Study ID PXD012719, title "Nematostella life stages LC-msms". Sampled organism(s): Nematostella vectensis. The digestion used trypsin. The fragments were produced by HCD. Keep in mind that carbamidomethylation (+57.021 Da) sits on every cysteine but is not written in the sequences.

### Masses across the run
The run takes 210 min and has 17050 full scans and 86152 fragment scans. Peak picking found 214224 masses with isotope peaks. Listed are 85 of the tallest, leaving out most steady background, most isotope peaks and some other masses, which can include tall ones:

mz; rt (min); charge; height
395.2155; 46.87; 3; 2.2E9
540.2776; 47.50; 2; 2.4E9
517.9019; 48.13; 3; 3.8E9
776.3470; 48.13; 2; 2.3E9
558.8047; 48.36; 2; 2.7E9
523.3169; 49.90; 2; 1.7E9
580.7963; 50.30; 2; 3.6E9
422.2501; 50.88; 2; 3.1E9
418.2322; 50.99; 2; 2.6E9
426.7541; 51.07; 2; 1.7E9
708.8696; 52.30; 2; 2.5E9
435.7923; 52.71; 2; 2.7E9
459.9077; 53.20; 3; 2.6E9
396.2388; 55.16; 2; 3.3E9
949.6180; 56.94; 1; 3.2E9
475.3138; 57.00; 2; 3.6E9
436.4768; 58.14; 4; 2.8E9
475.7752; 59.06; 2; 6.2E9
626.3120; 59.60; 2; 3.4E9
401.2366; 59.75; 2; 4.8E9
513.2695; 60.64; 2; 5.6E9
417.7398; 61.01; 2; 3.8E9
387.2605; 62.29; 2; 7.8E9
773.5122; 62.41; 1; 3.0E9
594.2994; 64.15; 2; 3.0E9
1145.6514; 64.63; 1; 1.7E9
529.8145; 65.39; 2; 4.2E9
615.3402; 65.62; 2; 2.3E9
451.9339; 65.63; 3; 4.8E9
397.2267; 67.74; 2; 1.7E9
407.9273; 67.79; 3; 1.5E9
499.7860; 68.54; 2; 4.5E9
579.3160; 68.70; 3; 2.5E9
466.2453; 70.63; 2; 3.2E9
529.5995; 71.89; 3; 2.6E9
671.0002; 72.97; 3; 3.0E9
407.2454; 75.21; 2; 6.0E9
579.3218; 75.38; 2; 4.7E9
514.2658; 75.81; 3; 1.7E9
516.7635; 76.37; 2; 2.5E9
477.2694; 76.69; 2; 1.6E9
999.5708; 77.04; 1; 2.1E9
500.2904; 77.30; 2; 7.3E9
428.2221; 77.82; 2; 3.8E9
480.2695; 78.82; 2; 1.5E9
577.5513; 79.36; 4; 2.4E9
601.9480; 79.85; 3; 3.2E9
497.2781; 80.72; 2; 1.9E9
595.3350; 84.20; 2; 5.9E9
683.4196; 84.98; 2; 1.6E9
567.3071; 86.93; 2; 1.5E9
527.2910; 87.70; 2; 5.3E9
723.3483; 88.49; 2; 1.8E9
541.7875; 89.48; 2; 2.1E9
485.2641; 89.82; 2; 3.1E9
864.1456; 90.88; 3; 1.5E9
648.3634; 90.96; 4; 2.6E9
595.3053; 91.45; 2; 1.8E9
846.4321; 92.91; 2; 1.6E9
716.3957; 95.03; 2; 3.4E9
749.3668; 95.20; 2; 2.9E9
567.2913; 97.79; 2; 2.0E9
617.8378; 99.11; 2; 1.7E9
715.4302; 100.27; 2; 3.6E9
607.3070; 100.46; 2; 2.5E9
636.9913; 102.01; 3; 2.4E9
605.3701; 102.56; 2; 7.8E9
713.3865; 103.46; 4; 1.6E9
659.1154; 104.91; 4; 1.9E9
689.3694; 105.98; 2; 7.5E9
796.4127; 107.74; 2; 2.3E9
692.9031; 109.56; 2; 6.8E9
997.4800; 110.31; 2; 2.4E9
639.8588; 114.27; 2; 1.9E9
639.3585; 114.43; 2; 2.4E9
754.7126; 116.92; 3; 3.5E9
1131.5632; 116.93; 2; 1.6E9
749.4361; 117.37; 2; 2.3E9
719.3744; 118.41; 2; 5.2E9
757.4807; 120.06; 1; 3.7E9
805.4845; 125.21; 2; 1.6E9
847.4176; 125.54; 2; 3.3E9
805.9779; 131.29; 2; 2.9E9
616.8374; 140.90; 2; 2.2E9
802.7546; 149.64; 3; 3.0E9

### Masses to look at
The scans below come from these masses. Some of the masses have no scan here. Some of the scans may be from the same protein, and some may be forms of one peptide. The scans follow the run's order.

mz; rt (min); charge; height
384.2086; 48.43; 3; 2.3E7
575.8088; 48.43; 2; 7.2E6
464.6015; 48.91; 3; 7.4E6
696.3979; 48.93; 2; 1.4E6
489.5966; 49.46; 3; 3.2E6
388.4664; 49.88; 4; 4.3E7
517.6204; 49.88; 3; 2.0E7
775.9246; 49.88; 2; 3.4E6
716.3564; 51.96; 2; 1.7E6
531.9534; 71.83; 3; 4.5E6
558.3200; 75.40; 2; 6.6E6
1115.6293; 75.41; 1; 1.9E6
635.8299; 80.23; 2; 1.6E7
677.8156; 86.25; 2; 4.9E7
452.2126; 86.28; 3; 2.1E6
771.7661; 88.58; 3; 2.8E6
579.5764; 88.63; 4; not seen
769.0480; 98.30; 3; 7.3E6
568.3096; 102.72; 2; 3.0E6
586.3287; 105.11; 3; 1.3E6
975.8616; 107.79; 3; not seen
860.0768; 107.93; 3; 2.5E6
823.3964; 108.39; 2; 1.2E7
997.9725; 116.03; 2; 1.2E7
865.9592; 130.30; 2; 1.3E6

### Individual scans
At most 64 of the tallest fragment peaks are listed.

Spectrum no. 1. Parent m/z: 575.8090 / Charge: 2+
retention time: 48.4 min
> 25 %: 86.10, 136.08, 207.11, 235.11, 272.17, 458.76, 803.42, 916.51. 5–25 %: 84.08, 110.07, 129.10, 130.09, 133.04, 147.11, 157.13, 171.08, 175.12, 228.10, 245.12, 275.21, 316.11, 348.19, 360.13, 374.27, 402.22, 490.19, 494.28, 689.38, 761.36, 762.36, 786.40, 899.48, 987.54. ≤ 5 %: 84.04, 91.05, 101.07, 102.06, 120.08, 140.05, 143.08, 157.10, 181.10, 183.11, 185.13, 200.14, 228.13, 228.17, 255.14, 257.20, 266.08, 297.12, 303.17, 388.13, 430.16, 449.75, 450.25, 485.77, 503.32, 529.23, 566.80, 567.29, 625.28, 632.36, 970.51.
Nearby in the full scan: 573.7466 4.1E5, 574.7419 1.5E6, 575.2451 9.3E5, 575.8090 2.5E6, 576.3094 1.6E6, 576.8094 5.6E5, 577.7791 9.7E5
Best hit: YALNGEEVKK (confidence 0.99)
Explained peaks:
- immonium E-H2O, 84.04
- immonium K-NH3, 84.08
- immonium L/I, 86.10
- immonium E, 102.06
- y1-H2O, 129.10
- y1-NH3, 130.09
- immonium Y, 136.08
- y1, 147.11
- int. AL-CO, 157.13
- int. AL, 185.13
- int. LN-CO, 200.14
- a2, 207.11
- int. LN, 228.13
- int. VK, 228.17
- b2, 235.11
- y2-H2O, 257.20
- y2, 275.21
- int. GEE, 316.11
- b3, 348.19
- y3, 374.27
- y7++, 402.22
- int. NGEE, 430.16
- y8-H2O++, 449.75
- y8-NH3++, 450.25
- y8++, 458.76
- y9-NH3++, 485.77
- y9++, 494.28
- y4, 503.32
- parent-H2O++, 566.80
- parent-NH3++, 567.29
- y5, 632.36
- y6, 689.38
- y7-NH3, 786.40
- y7, 803.42
- y8-NH3, 899.48
- y8, 916.51
- y9-NH3, 970.51
- y9, 987.54

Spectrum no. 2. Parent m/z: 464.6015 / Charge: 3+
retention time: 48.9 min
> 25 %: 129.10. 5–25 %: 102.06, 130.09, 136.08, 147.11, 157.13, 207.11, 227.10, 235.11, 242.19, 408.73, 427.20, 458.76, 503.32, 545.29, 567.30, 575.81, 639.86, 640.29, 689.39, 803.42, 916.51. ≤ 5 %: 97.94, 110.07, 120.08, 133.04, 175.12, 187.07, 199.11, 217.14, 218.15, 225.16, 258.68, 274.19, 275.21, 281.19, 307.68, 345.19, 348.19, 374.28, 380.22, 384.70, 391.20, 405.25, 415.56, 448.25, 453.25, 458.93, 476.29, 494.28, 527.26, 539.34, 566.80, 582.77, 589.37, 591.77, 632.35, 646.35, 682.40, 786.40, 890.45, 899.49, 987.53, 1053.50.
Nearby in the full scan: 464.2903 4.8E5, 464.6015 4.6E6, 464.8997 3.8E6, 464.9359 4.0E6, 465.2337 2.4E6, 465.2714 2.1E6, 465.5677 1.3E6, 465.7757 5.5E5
Against scan 1, the neutral mass is about 241.18 Da heavier. Recurring here: scan 1's y2, y3, y4, y6, y7, y8, y8++ and y9++. Shifted by that mass: scan 1's b2 to 476.29 (b4 here), b3 to 589.37 (b5 here).
Best hit: LKYALNGEEVKK (confidence 0.99)
Explained peaks:
- immonium E, 102.06
- y1-H2O, 129.10
- y1-NH3, 130.09
- immonium Y, 136.08
- y1, 147.11
- b2-NH3, 225.16
- b2, 242.19
- y2, 275.21
- y5-H2O++, 307.68
- y6++, 345.19
- int. YAL, 348.19
- y3, 374.28
- b3, 405.25
- y8++, 458.76
- parent-NH3+++, 458.93
- b4, 476.29
- y9++, 494.28
- y4, 503.32
- y10-H2O++, 566.80
- y10-NH3++, 567.30
- y10++, 575.81
- b5, 589.37
- y11++, 639.86
- y6, 689.39
- y7-NH3, 786.40
- y7, 803.42
- y8-NH3, 899.49
- y8, 916.51

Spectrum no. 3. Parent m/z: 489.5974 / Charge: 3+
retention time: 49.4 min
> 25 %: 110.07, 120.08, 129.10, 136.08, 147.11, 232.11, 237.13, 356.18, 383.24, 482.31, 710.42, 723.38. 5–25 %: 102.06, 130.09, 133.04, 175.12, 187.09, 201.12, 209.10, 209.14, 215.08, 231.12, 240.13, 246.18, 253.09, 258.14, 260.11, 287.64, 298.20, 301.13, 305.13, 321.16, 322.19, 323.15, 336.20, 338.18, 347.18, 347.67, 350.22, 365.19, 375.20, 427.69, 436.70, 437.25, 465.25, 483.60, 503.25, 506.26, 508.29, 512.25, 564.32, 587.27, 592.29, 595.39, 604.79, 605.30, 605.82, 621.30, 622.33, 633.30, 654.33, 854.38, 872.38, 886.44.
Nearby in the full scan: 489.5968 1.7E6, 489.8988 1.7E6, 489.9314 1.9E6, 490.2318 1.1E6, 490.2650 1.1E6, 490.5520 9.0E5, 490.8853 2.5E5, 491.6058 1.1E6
Best hit: EKHAGSFDIVHVK (confidence 0.99)
Explained peaks:
- a1, 102.06
- immonium H, 110.07
- immonium F, 120.08
- y1-H2O, 129.10
- y1-NH3, 130.09
- y1, 147.11
- b2-H2O, 240.13
- y2, 246.18
- b2, 258.14
- y5++, 298.20
- int. VHV, 336.20
- int. IVH, 350.22
- y3, 383.24
- b8-H2O++, 427.69
- b8++, 436.70
- int. DIVH, 465.25
- y4, 482.31
- parent-H2O+++, 483.60
- b6-H2O, 592.29
- y5, 595.39
- y6, 710.42
- b8-H2O, 854.38
- b8, 872.38

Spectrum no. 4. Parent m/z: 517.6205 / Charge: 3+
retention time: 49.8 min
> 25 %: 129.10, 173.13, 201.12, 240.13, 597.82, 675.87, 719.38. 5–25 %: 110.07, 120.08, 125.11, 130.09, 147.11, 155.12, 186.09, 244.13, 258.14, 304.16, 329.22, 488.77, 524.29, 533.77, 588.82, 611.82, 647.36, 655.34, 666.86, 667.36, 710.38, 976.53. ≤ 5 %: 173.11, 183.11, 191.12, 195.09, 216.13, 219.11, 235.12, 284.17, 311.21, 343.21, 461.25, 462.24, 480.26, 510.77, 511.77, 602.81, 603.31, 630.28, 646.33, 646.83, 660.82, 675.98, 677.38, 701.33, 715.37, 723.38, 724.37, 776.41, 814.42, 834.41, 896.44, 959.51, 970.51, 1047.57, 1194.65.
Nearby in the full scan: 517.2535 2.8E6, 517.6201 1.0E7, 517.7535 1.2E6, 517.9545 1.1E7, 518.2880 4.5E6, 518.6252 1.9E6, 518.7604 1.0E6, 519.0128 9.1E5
Best hit: LSGVFAPRPSTGPHK (confidence 0.99)
Explained peaks:
- immonium H, 110.07
- immonium F, 120.08
- y1-H2O, 129.10
- y1-NH3, 130.09
- y1, 147.11
- a2, 173.13
- b2-H2O, 183.11
- y3++, 191.12
- b2, 201.12
- int. FA, 219.11
- int. PH, 235.12
- b3-H2O, 240.13
- int. SGV, 244.13
- b3, 258.14
- y2, 284.17
- int. GVF, 304.16
- y9-NH3++, 480.26
- y9++, 488.77
- y10++, 524.29
- y11-H2O++, 588.82
- y11++, 597.82
- y12++, 647.36
- y13-H2O++, 666.86
- y13-H2O++ iso1, 667.36
- y13++, 675.87
- y14-H2O++, 710.38
- y14++, 719.38
- y7, 723.38
- y9-NH3, 959.51
- y9, 976.53
- y10, 1047.57
- y11, 1194.65

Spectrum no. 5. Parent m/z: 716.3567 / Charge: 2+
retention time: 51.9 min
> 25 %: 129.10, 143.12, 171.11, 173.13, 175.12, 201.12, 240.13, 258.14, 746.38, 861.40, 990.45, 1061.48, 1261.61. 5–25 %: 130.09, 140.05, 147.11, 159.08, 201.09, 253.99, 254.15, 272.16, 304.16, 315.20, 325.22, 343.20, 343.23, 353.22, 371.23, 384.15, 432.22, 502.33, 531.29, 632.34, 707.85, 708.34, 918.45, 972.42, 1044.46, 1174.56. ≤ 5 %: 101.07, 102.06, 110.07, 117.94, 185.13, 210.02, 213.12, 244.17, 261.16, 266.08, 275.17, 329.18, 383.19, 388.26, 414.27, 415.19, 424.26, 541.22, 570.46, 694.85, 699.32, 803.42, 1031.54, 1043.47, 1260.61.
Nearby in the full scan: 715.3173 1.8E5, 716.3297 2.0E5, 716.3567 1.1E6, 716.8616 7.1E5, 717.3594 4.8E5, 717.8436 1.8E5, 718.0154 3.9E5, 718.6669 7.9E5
Best hit: VASLAEDNTVQER (confidence 0.99)
Explained peaks:
- immonium Q, 101.07
- immonium E, 102.06
- a2, 143.12
- int. AS, 159.08
- b2, 171.11
- int. SL-CO, 173.13
- y1, 175.12
- int. LA, 185.13
- int. AE, 201.09
- int. SL, 201.12
- b3-H2O, 240.13
- int. ASL-H2O, 254.15
- b3, 258.14
- int. ASL, 272.16
- y2, 304.16
- int. TVQ, 329.18
- int. ASLA, 343.20
- a4, 343.23
- b4-H2O, 353.22
- b4, 371.23
- y3-NH3, 415.19
- b5-H2O, 424.26
- y3, 432.22
- y4, 531.29
- y5, 632.34
- parent-NH3++, 707.85
- y6, 746.38
- y7, 861.40
- y8-H2O, 972.42
- y8, 990.45
- y9-H2O, 1043.47
- y9-NH3, 1044.46
- y9, 1061.48
- y10, 1174.56
- y11, 1261.61

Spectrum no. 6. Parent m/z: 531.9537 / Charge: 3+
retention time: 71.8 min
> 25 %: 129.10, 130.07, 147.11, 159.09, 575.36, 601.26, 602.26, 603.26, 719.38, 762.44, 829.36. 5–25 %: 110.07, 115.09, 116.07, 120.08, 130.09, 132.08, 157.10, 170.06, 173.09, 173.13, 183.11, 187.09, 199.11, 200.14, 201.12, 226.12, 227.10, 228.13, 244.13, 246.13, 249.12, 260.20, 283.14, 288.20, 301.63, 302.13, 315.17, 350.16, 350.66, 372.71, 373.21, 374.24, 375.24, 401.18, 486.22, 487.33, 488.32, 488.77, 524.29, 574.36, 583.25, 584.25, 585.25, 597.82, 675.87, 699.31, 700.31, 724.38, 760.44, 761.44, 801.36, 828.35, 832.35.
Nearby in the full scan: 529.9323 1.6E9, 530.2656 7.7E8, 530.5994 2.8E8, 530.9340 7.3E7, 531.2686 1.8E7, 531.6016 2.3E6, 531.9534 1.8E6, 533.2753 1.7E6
Best hit: [Carbamyl]-LSGVFAPRPSTGPHK (confidence 0.35)
Explained peaks:
- immonium H, 110.07
- immonium F, 120.08
- a1, 129.10
- y1-NH3, 130.09
- y1, 147.11
- b1, 157.10
- b2-H2O, 226.12
- b2, 244.13
- b3-H2O, 283.14
- y9++, 488.77
- y10++, 524.29
- y11++, 597.82
- y13++, 675.87
- y14++, 719.38
- b14++, 724.38

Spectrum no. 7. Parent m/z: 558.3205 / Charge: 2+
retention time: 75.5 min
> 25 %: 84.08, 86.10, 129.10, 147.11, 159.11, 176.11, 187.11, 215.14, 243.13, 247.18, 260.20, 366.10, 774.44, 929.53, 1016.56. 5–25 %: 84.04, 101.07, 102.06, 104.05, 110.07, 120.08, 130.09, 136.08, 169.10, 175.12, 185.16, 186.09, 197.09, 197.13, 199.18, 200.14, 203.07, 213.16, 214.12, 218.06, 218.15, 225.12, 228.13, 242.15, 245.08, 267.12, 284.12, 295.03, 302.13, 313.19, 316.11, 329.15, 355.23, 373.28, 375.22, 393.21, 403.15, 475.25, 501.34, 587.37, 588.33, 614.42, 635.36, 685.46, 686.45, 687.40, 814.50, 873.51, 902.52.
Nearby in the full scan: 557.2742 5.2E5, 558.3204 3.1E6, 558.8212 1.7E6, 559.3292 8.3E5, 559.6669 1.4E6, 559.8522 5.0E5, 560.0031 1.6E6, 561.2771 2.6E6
Best hit: VNDTVVIDIK (confidence 0.99)
Explained peaks:
- immonium K-NH3, 84.08
- immonium L/I, 86.10
- y1-H2O, 129.10
- y1-NH3, 130.09
- y1, 147.11
- b2-NH3, 197.09
- b2, 214.12
- y2, 260.20
- b3, 329.15
- y3, 375.22
- y5, 587.37
- y6, 686.45
- y8, 902.52
- y9, 1016.56

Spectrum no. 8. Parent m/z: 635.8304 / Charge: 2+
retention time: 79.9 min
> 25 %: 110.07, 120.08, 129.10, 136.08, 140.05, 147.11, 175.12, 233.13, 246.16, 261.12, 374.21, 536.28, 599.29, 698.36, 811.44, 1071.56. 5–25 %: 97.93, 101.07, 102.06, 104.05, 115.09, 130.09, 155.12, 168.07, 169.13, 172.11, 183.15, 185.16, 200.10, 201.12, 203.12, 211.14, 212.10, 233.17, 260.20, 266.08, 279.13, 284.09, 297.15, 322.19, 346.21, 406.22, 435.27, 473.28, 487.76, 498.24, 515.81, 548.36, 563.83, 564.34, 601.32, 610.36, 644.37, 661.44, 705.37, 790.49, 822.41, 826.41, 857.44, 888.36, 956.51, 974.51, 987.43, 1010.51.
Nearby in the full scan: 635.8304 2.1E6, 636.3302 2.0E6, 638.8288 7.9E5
Best hit: [Carbamyl]-GVPYIVTHDAR (confidence 0.80)
Explained peaks:
- immonium H, 110.07
- immonium Y, 136.08
- a2, 172.11
- y1, 175.12
- b2, 200.10
- int. VT, 201.12
- int. PY-CO, 233.13
- y2, 246.16
- int. PY, 261.12
- b3, 297.15
- int. PYI, 374.21
- y7++, 406.22
- int. VPYI, 473.28
- y8++, 487.76
- y4, 498.24
- y9++, 536.28
- y5, 599.29
- y6, 698.36
- y7, 811.44
- y8, 974.51
- y9, 1071.56

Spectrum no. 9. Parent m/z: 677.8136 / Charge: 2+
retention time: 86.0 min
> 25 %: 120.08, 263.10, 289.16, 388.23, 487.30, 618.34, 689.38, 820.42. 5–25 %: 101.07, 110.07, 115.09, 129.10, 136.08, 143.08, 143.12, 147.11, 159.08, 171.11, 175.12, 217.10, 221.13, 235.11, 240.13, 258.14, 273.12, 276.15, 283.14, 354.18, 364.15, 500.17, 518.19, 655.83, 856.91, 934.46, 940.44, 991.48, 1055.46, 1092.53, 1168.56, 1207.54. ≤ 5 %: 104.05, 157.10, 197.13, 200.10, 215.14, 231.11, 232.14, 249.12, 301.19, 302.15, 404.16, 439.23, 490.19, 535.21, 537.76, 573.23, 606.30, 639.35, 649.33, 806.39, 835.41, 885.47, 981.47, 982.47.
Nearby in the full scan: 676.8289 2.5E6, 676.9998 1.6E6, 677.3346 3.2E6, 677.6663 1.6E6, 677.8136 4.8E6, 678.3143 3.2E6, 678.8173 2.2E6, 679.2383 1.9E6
Best hit: FDTGNMAMVVGGR (confidence 0.99)
Explained peaks:
- immonium M, 104.05
- immonium F, 120.08
- int. VG-CO, 129.10
- int. VG, 157.10
- int. TG, 159.08
- y1, 175.12
- int. MV, 231.11
- y2, 232.14
- a2, 235.11
- b2, 263.10
- int. TGN, 273.12
- y3, 289.16
- int. AMV, 302.15
- b3, 364.15
- y4, 388.23
- int. TGNM, 404.16
- y5, 487.30
- b5-NH3, 518.19
- b5, 535.21
- y11-H2O++, 537.76
- y6, 618.34
- y7, 689.38
- y8, 820.42
- y9, 934.46
- y10, 991.48
- y11, 1092.53

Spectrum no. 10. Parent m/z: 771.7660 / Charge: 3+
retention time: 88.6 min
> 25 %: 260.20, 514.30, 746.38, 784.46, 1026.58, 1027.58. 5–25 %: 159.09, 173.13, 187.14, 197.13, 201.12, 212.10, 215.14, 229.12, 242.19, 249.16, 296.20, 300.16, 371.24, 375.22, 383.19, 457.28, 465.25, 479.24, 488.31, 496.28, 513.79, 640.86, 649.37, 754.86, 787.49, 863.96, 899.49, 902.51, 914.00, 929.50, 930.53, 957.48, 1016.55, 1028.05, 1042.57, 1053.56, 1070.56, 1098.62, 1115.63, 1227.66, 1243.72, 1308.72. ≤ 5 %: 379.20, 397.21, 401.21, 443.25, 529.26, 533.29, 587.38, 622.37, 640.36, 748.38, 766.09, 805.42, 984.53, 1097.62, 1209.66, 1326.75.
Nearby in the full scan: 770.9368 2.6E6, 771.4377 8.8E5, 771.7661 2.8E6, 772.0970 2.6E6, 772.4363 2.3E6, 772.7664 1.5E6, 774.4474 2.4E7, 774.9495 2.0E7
Relative to scan 7, the neutral mass is about 1197.65 Da heavier. Recurring here: that scan's y2, y3, y5 and y9.
Best hit: TIRYPDPNIKVNDTVVIDIK (confidence 0.99)
Explained peaks:
- int. TV-CO, 173.13
- a2, 187.14
- b2-H2O, 197.13
- int. TV, 201.12
- int. PN, 212.10
- b2, 215.14
- int. ID, 229.12
- y2-H2O, 242.19
- y2, 260.20
- b3, 371.24
- y3, 375.22
- y8-NH3++, 443.25
- b8++, 479.24
- y4, 488.31
- y5, 587.38
- y11++, 622.37
- b11-H2O++, 640.36
- b11++, 649.37
- b6, 746.38
- parent-NH3+++, 766.09
- y14++, 784.46
- y7, 787.49
- b14-H2O++, 805.42
- b15++, 863.96
- b8, 957.48
- y9, 1016.55
- a9, 1042.57
- b9, 1070.56
- y10-H2O, 1097.62
- y10, 1115.63
- y11, 1243.72

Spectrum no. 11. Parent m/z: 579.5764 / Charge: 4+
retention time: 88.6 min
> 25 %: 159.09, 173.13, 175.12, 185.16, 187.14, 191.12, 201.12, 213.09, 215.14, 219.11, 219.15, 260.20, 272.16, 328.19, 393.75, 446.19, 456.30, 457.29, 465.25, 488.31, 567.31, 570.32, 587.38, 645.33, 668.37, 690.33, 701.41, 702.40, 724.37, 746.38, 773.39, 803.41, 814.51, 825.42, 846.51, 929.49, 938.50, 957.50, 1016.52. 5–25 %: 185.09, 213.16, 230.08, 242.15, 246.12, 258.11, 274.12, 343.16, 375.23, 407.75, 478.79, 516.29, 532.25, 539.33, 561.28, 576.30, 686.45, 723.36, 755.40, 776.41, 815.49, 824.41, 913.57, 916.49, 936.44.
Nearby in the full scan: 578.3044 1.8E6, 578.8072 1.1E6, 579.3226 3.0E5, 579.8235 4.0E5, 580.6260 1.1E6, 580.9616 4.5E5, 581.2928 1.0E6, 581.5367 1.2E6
Best hit: TIRYPDPNIKVNDTVVIDIK picked at isotope +2 (confidence 0.85)
Explained peaks:
- a2, 187.14
- b2, 215.14
- y2, 260.20
- int. VID, 328.19
- y3, 375.23
- y4, 488.31
- b4-H2O, 516.29
- int. RYPD, 532.25
- b15+++, 576.30
- y5, 587.38
- y6, 686.45
- b6, 746.38
- b13-NH3++, 755.40
- b7-H2O, 825.42

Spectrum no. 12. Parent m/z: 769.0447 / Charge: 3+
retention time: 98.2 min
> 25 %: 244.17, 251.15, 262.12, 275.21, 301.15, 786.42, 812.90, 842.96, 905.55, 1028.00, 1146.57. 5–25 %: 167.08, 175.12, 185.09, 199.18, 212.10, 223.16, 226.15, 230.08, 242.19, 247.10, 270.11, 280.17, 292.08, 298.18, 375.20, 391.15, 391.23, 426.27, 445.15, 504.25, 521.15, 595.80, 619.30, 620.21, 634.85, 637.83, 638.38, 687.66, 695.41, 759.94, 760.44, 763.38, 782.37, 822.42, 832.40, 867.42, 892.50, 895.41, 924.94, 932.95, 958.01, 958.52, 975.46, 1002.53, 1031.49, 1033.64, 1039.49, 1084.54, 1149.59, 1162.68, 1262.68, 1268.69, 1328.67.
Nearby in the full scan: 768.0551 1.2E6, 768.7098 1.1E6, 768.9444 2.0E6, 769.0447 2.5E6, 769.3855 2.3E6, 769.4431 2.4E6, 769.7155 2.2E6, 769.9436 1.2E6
Best hit: NNPLPSQKELESAFEGNLCR picked at isotope +2 (confidence 0.30); alternatively NN[Deamidated]PLPSQKELESAFEGNLCR picked at isotope +1 (confidence 0.10); alternatively N[Deamidated]NPLPSQKELESAFEGNLCR picked at isotope +1 (confidence 0.10)
Explained peaks (best match):
- y1, 175.12
- y5, 619.30
- y14-NH3++, 832.40
- y7, 895.41
- y16++, 932.95

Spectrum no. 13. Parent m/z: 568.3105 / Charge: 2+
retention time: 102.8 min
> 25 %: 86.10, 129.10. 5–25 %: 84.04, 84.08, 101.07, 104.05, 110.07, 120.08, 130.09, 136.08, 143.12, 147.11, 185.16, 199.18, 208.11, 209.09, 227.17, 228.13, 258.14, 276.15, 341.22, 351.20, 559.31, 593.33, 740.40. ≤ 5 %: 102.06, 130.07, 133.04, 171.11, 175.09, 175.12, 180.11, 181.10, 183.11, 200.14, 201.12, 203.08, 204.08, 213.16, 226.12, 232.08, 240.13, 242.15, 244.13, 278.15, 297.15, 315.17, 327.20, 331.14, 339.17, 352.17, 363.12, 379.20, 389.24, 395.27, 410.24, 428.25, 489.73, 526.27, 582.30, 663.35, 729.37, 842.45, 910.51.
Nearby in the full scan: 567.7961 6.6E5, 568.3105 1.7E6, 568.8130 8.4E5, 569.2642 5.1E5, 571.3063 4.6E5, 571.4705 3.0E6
Best hit: QPGLFGFIEK (confidence 0.99)
Explained peaks:
- immonium E-H2O, 84.04
- immonium K-NH3, 84.08
- immonium L/I, 86.10
- a1, 101.07
- immonium E, 102.06
- immonium F, 120.08
- y1-H2O, 129.10
- y1-NH3, 130.09
- int. GL-CO, 143.12
- y1, 147.11
- int. GL, 171.11
- b2-H2O, 208.11
- b2-NH3, 209.09
- b2, 226.12
- y2-H2O, 258.14
- y2, 276.15
- int. FGF, 352.17
- b4-NH3, 379.20
- y3, 389.24
- b5-NH3, 526.27
- parent-H2O++, 559.31
- b6-H2O, 582.30
- y5, 593.33
- b7-H2O, 729.37
- y6, 740.40
- b8-H2O, 842.45
- y8, 910.51

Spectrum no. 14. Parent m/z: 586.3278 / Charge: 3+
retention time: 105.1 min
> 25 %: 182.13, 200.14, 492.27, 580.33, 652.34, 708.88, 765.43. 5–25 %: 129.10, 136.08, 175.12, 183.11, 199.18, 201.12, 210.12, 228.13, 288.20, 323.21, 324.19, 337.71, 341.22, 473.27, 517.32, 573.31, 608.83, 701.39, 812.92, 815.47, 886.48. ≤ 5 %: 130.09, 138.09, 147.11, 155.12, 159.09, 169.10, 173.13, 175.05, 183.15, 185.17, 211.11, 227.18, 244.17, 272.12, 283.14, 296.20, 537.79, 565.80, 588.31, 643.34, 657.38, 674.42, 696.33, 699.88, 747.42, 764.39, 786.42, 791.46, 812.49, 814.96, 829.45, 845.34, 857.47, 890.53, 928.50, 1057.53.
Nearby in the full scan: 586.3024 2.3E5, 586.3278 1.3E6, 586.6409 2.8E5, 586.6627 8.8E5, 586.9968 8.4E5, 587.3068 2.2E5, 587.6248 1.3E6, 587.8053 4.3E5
Best hit: not identified

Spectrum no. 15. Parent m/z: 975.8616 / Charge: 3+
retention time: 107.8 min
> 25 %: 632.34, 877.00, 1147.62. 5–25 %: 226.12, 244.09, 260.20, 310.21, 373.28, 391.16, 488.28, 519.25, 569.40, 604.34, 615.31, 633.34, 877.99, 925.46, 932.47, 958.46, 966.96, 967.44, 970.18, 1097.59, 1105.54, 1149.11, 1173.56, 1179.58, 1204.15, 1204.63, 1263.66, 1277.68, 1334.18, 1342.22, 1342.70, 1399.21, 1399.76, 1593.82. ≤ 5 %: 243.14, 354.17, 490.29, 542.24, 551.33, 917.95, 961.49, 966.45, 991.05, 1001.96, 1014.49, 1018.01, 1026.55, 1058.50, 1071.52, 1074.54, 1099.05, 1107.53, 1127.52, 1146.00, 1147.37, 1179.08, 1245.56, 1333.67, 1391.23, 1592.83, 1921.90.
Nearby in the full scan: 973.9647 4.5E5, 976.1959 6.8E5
Best hit: KNEFIPTDLDIRPAPGETSQFPVLIK (confidence 0.90)
Explained peaks:
- b2-NH3, 226.12
- b2, 243.14
- int. NE, 244.09
- y2, 260.20
- int. PVL, 310.21
- b3-H2O, 354.17
- y3, 373.28
- int. NEF, 391.16
- b4, 519.25
- int. PTDLD, 542.24
- y5, 569.40
- a5, 604.34
- b5-NH3, 615.31
- b5, 632.34
- y16++, 877.00
- parent-NH3+++, 970.18
- y18++, 991.05
- b20++, 1105.54
- y21++, 1147.62
- b10, 1173.56
- b21++, 1179.08
- y22++, 1204.15
- y23++, 1277.68
- b24++, 1333.67
- b24++ iso1, 1334.18
- y24++, 1342.22
- y25++, 1399.21
- b14-H2O, 1592.83
- b14-NH3, 1593.82

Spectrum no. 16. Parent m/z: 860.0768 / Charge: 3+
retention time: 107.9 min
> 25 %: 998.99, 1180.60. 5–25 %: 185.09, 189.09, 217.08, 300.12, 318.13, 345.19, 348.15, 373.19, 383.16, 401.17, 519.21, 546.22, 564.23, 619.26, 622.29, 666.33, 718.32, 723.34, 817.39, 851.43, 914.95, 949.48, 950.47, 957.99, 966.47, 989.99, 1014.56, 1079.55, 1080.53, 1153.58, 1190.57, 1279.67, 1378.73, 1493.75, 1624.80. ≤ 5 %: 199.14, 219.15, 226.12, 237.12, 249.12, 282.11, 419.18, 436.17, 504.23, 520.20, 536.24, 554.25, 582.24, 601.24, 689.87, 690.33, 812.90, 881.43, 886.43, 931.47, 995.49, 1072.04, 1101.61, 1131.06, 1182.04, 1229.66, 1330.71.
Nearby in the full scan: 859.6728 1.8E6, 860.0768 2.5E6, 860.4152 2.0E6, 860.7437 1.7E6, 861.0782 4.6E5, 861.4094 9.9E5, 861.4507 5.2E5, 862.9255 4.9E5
Best hit: TDTTYPAGFMDVVTIDKTGENFR (confidence 0.99)
Explained peaks:
- a2, 189.09
- int. VV, 199.14
- b2, 217.08
- int. PAG, 226.12
- b3-H2O, 300.12
- b3, 318.13
- int. PAGF, 373.19
- b4-H2O, 401.17
- b4, 419.18
- int. PAGFM, 504.23
- a5, 554.25
- b5-H2O, 564.23
- b5, 582.24
- int. PAGFMD, 619.26
- y5, 622.29
- y12++, 689.87
- y6, 723.34
- y14++, 812.90
- y7, 851.43
- y15++, 886.43
- y16++, 914.95
- y17++, 950.47
- y8, 966.47
- y18-H2O++, 989.99
- y18++, 998.99
- y9, 1079.55
- y19++, 1080.53
- y20++, 1131.06
- y10, 1180.60
- y11, 1279.67
- y12, 1378.73
- y13, 1493.75
- y14, 1624.80

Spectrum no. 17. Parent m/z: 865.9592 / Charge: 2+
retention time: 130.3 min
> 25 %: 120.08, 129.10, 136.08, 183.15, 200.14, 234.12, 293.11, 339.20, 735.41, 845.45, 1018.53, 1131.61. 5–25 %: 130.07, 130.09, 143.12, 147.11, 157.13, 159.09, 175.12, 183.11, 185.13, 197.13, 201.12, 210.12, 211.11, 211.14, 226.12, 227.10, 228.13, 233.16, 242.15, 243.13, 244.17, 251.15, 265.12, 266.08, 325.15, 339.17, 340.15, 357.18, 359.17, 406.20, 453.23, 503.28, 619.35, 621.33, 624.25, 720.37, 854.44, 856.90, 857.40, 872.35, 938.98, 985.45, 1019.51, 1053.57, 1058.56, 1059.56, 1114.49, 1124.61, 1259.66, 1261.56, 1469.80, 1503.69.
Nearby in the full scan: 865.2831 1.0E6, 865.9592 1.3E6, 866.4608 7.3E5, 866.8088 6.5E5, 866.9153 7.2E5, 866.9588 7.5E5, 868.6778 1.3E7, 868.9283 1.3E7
Best hit: NFPLQICELINLEK (confidence 0.95)
Explained peaks:
- immonium F, 120.08
- y1-H2O, 129.10
- y1-NH3, 130.09
- y1, 147.11
- a2, 234.12
- int. NLE-H2O, 339.17
- int. PLQ, 339.20
- int. NLE, 357.18
- b3, 359.17
- y4, 503.28
- y10-H2O++, 621.33
- y12++, 735.41
- b8-NH3, 985.45
- y8, 1018.53
- y9, 1131.61
- y10, 1259.66
- y12, 1469.80

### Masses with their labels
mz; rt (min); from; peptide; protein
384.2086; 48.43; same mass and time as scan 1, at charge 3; YALNGEEVKK; 40S ribosomal protein S4 (A7SRV8)
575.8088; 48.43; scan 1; YALNGEEVKK; 40S ribosomal protein S4 (A7SRV8)
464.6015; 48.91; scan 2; LKYALNGEEVKK; 40S ribosomal protein S4 (A7SRV8)
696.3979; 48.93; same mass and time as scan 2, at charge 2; LKYALNGEEVKK; 40S ribosomal protein S4 (A7SRV8)
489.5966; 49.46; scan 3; EKHAGSFDIVHVK; 40S ribosomal protein S4 (A7SRV8)
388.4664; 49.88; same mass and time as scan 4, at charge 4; LSGVFAPRPSTGPHK; 40S ribosomal protein S4 (A7SRV8)
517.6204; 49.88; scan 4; LSGVFAPRPSTGPHK; 40S ribosomal protein S4 (A7SRV8)
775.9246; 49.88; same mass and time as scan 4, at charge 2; LSGVFAPRPSTGPHK; 40S ribosomal protein S4 (A7SRV8)
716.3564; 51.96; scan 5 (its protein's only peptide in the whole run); VASLAEDNTVQER; FAD-binding PCMH-type domain-containing protein (A7SVJ7) (rests on one peptide)
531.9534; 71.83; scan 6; [Carbamyl]-LSGVFAPRPSTGPHK (only a guess); 40S ribosomal protein S4 (A7SRV8), if the peptide is right
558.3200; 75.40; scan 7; VNDTVVIDIK; 40S ribosomal protein S4 (A7SRV8)
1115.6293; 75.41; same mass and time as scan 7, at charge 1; VNDTVVIDIK; 40S ribosomal protein S4 (A7SRV8)
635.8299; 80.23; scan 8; [Carbamyl]-GVPYIVTHDAR (uncertain); 40S ribosomal protein S4 (A7SRV8), if the peptide is right
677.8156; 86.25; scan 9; FDTGNMAMVVGGR; 40S ribosomal protein S4 (A7SRV8)
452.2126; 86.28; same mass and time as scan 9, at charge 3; FDTGNMAMVVGGR; 40S ribosomal protein S4 (A7SRV8)
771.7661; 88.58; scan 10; TIRYPDPNIKVNDTVVIDIK; 40S ribosomal protein S4 (A7SRV8)
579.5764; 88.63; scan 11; TIRYPDPNIKVNDTVVIDIK picked at isotope +2; 40S ribosomal protein S4 (A7SRV8)
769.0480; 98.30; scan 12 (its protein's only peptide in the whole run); NNPLPSQKELESAFEGNLCR picked at isotope +2 (only a guess); FAD-binding PCMH-type domain-containing protein (A7SVJ7), if the peptide is right (rests on one peptide)
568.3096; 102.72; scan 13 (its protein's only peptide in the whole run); QPGLFGFIEK; Phospholipid/glycerol acyltransferase domain-containing protein (A7SGS1) (rests on one peptide)
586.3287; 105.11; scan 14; no label; -
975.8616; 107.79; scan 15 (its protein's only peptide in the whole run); KNEFIPTDLDIRPAPGETSQFPVLIK; Peptidase M16 middle/third domain-containing protein (A7T7K7) (rests on one peptide)
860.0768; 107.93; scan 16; TDTTYPAGFMDVVTIDKTGENFR; 40S ribosomal protein S4 (A7SRV8)
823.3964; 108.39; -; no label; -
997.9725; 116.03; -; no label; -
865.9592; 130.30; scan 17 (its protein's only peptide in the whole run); NFPLQICELINLEK; Uncharacterized protein (A7RXD8) (rests on one peptide)

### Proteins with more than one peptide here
- Scans 1, 2, 3, 4, 7, 9, 10, 11 and 16: 8 peptides of 40S ribosomal protein S4 (NEMVEDRAFT_v1g173646, A7SRV8). These scans cover residues 23-37, 52-63, 78-100, 146-165, 175-187 and 199-211 of its 263 residues. Scans 6 and 8 may belong here too.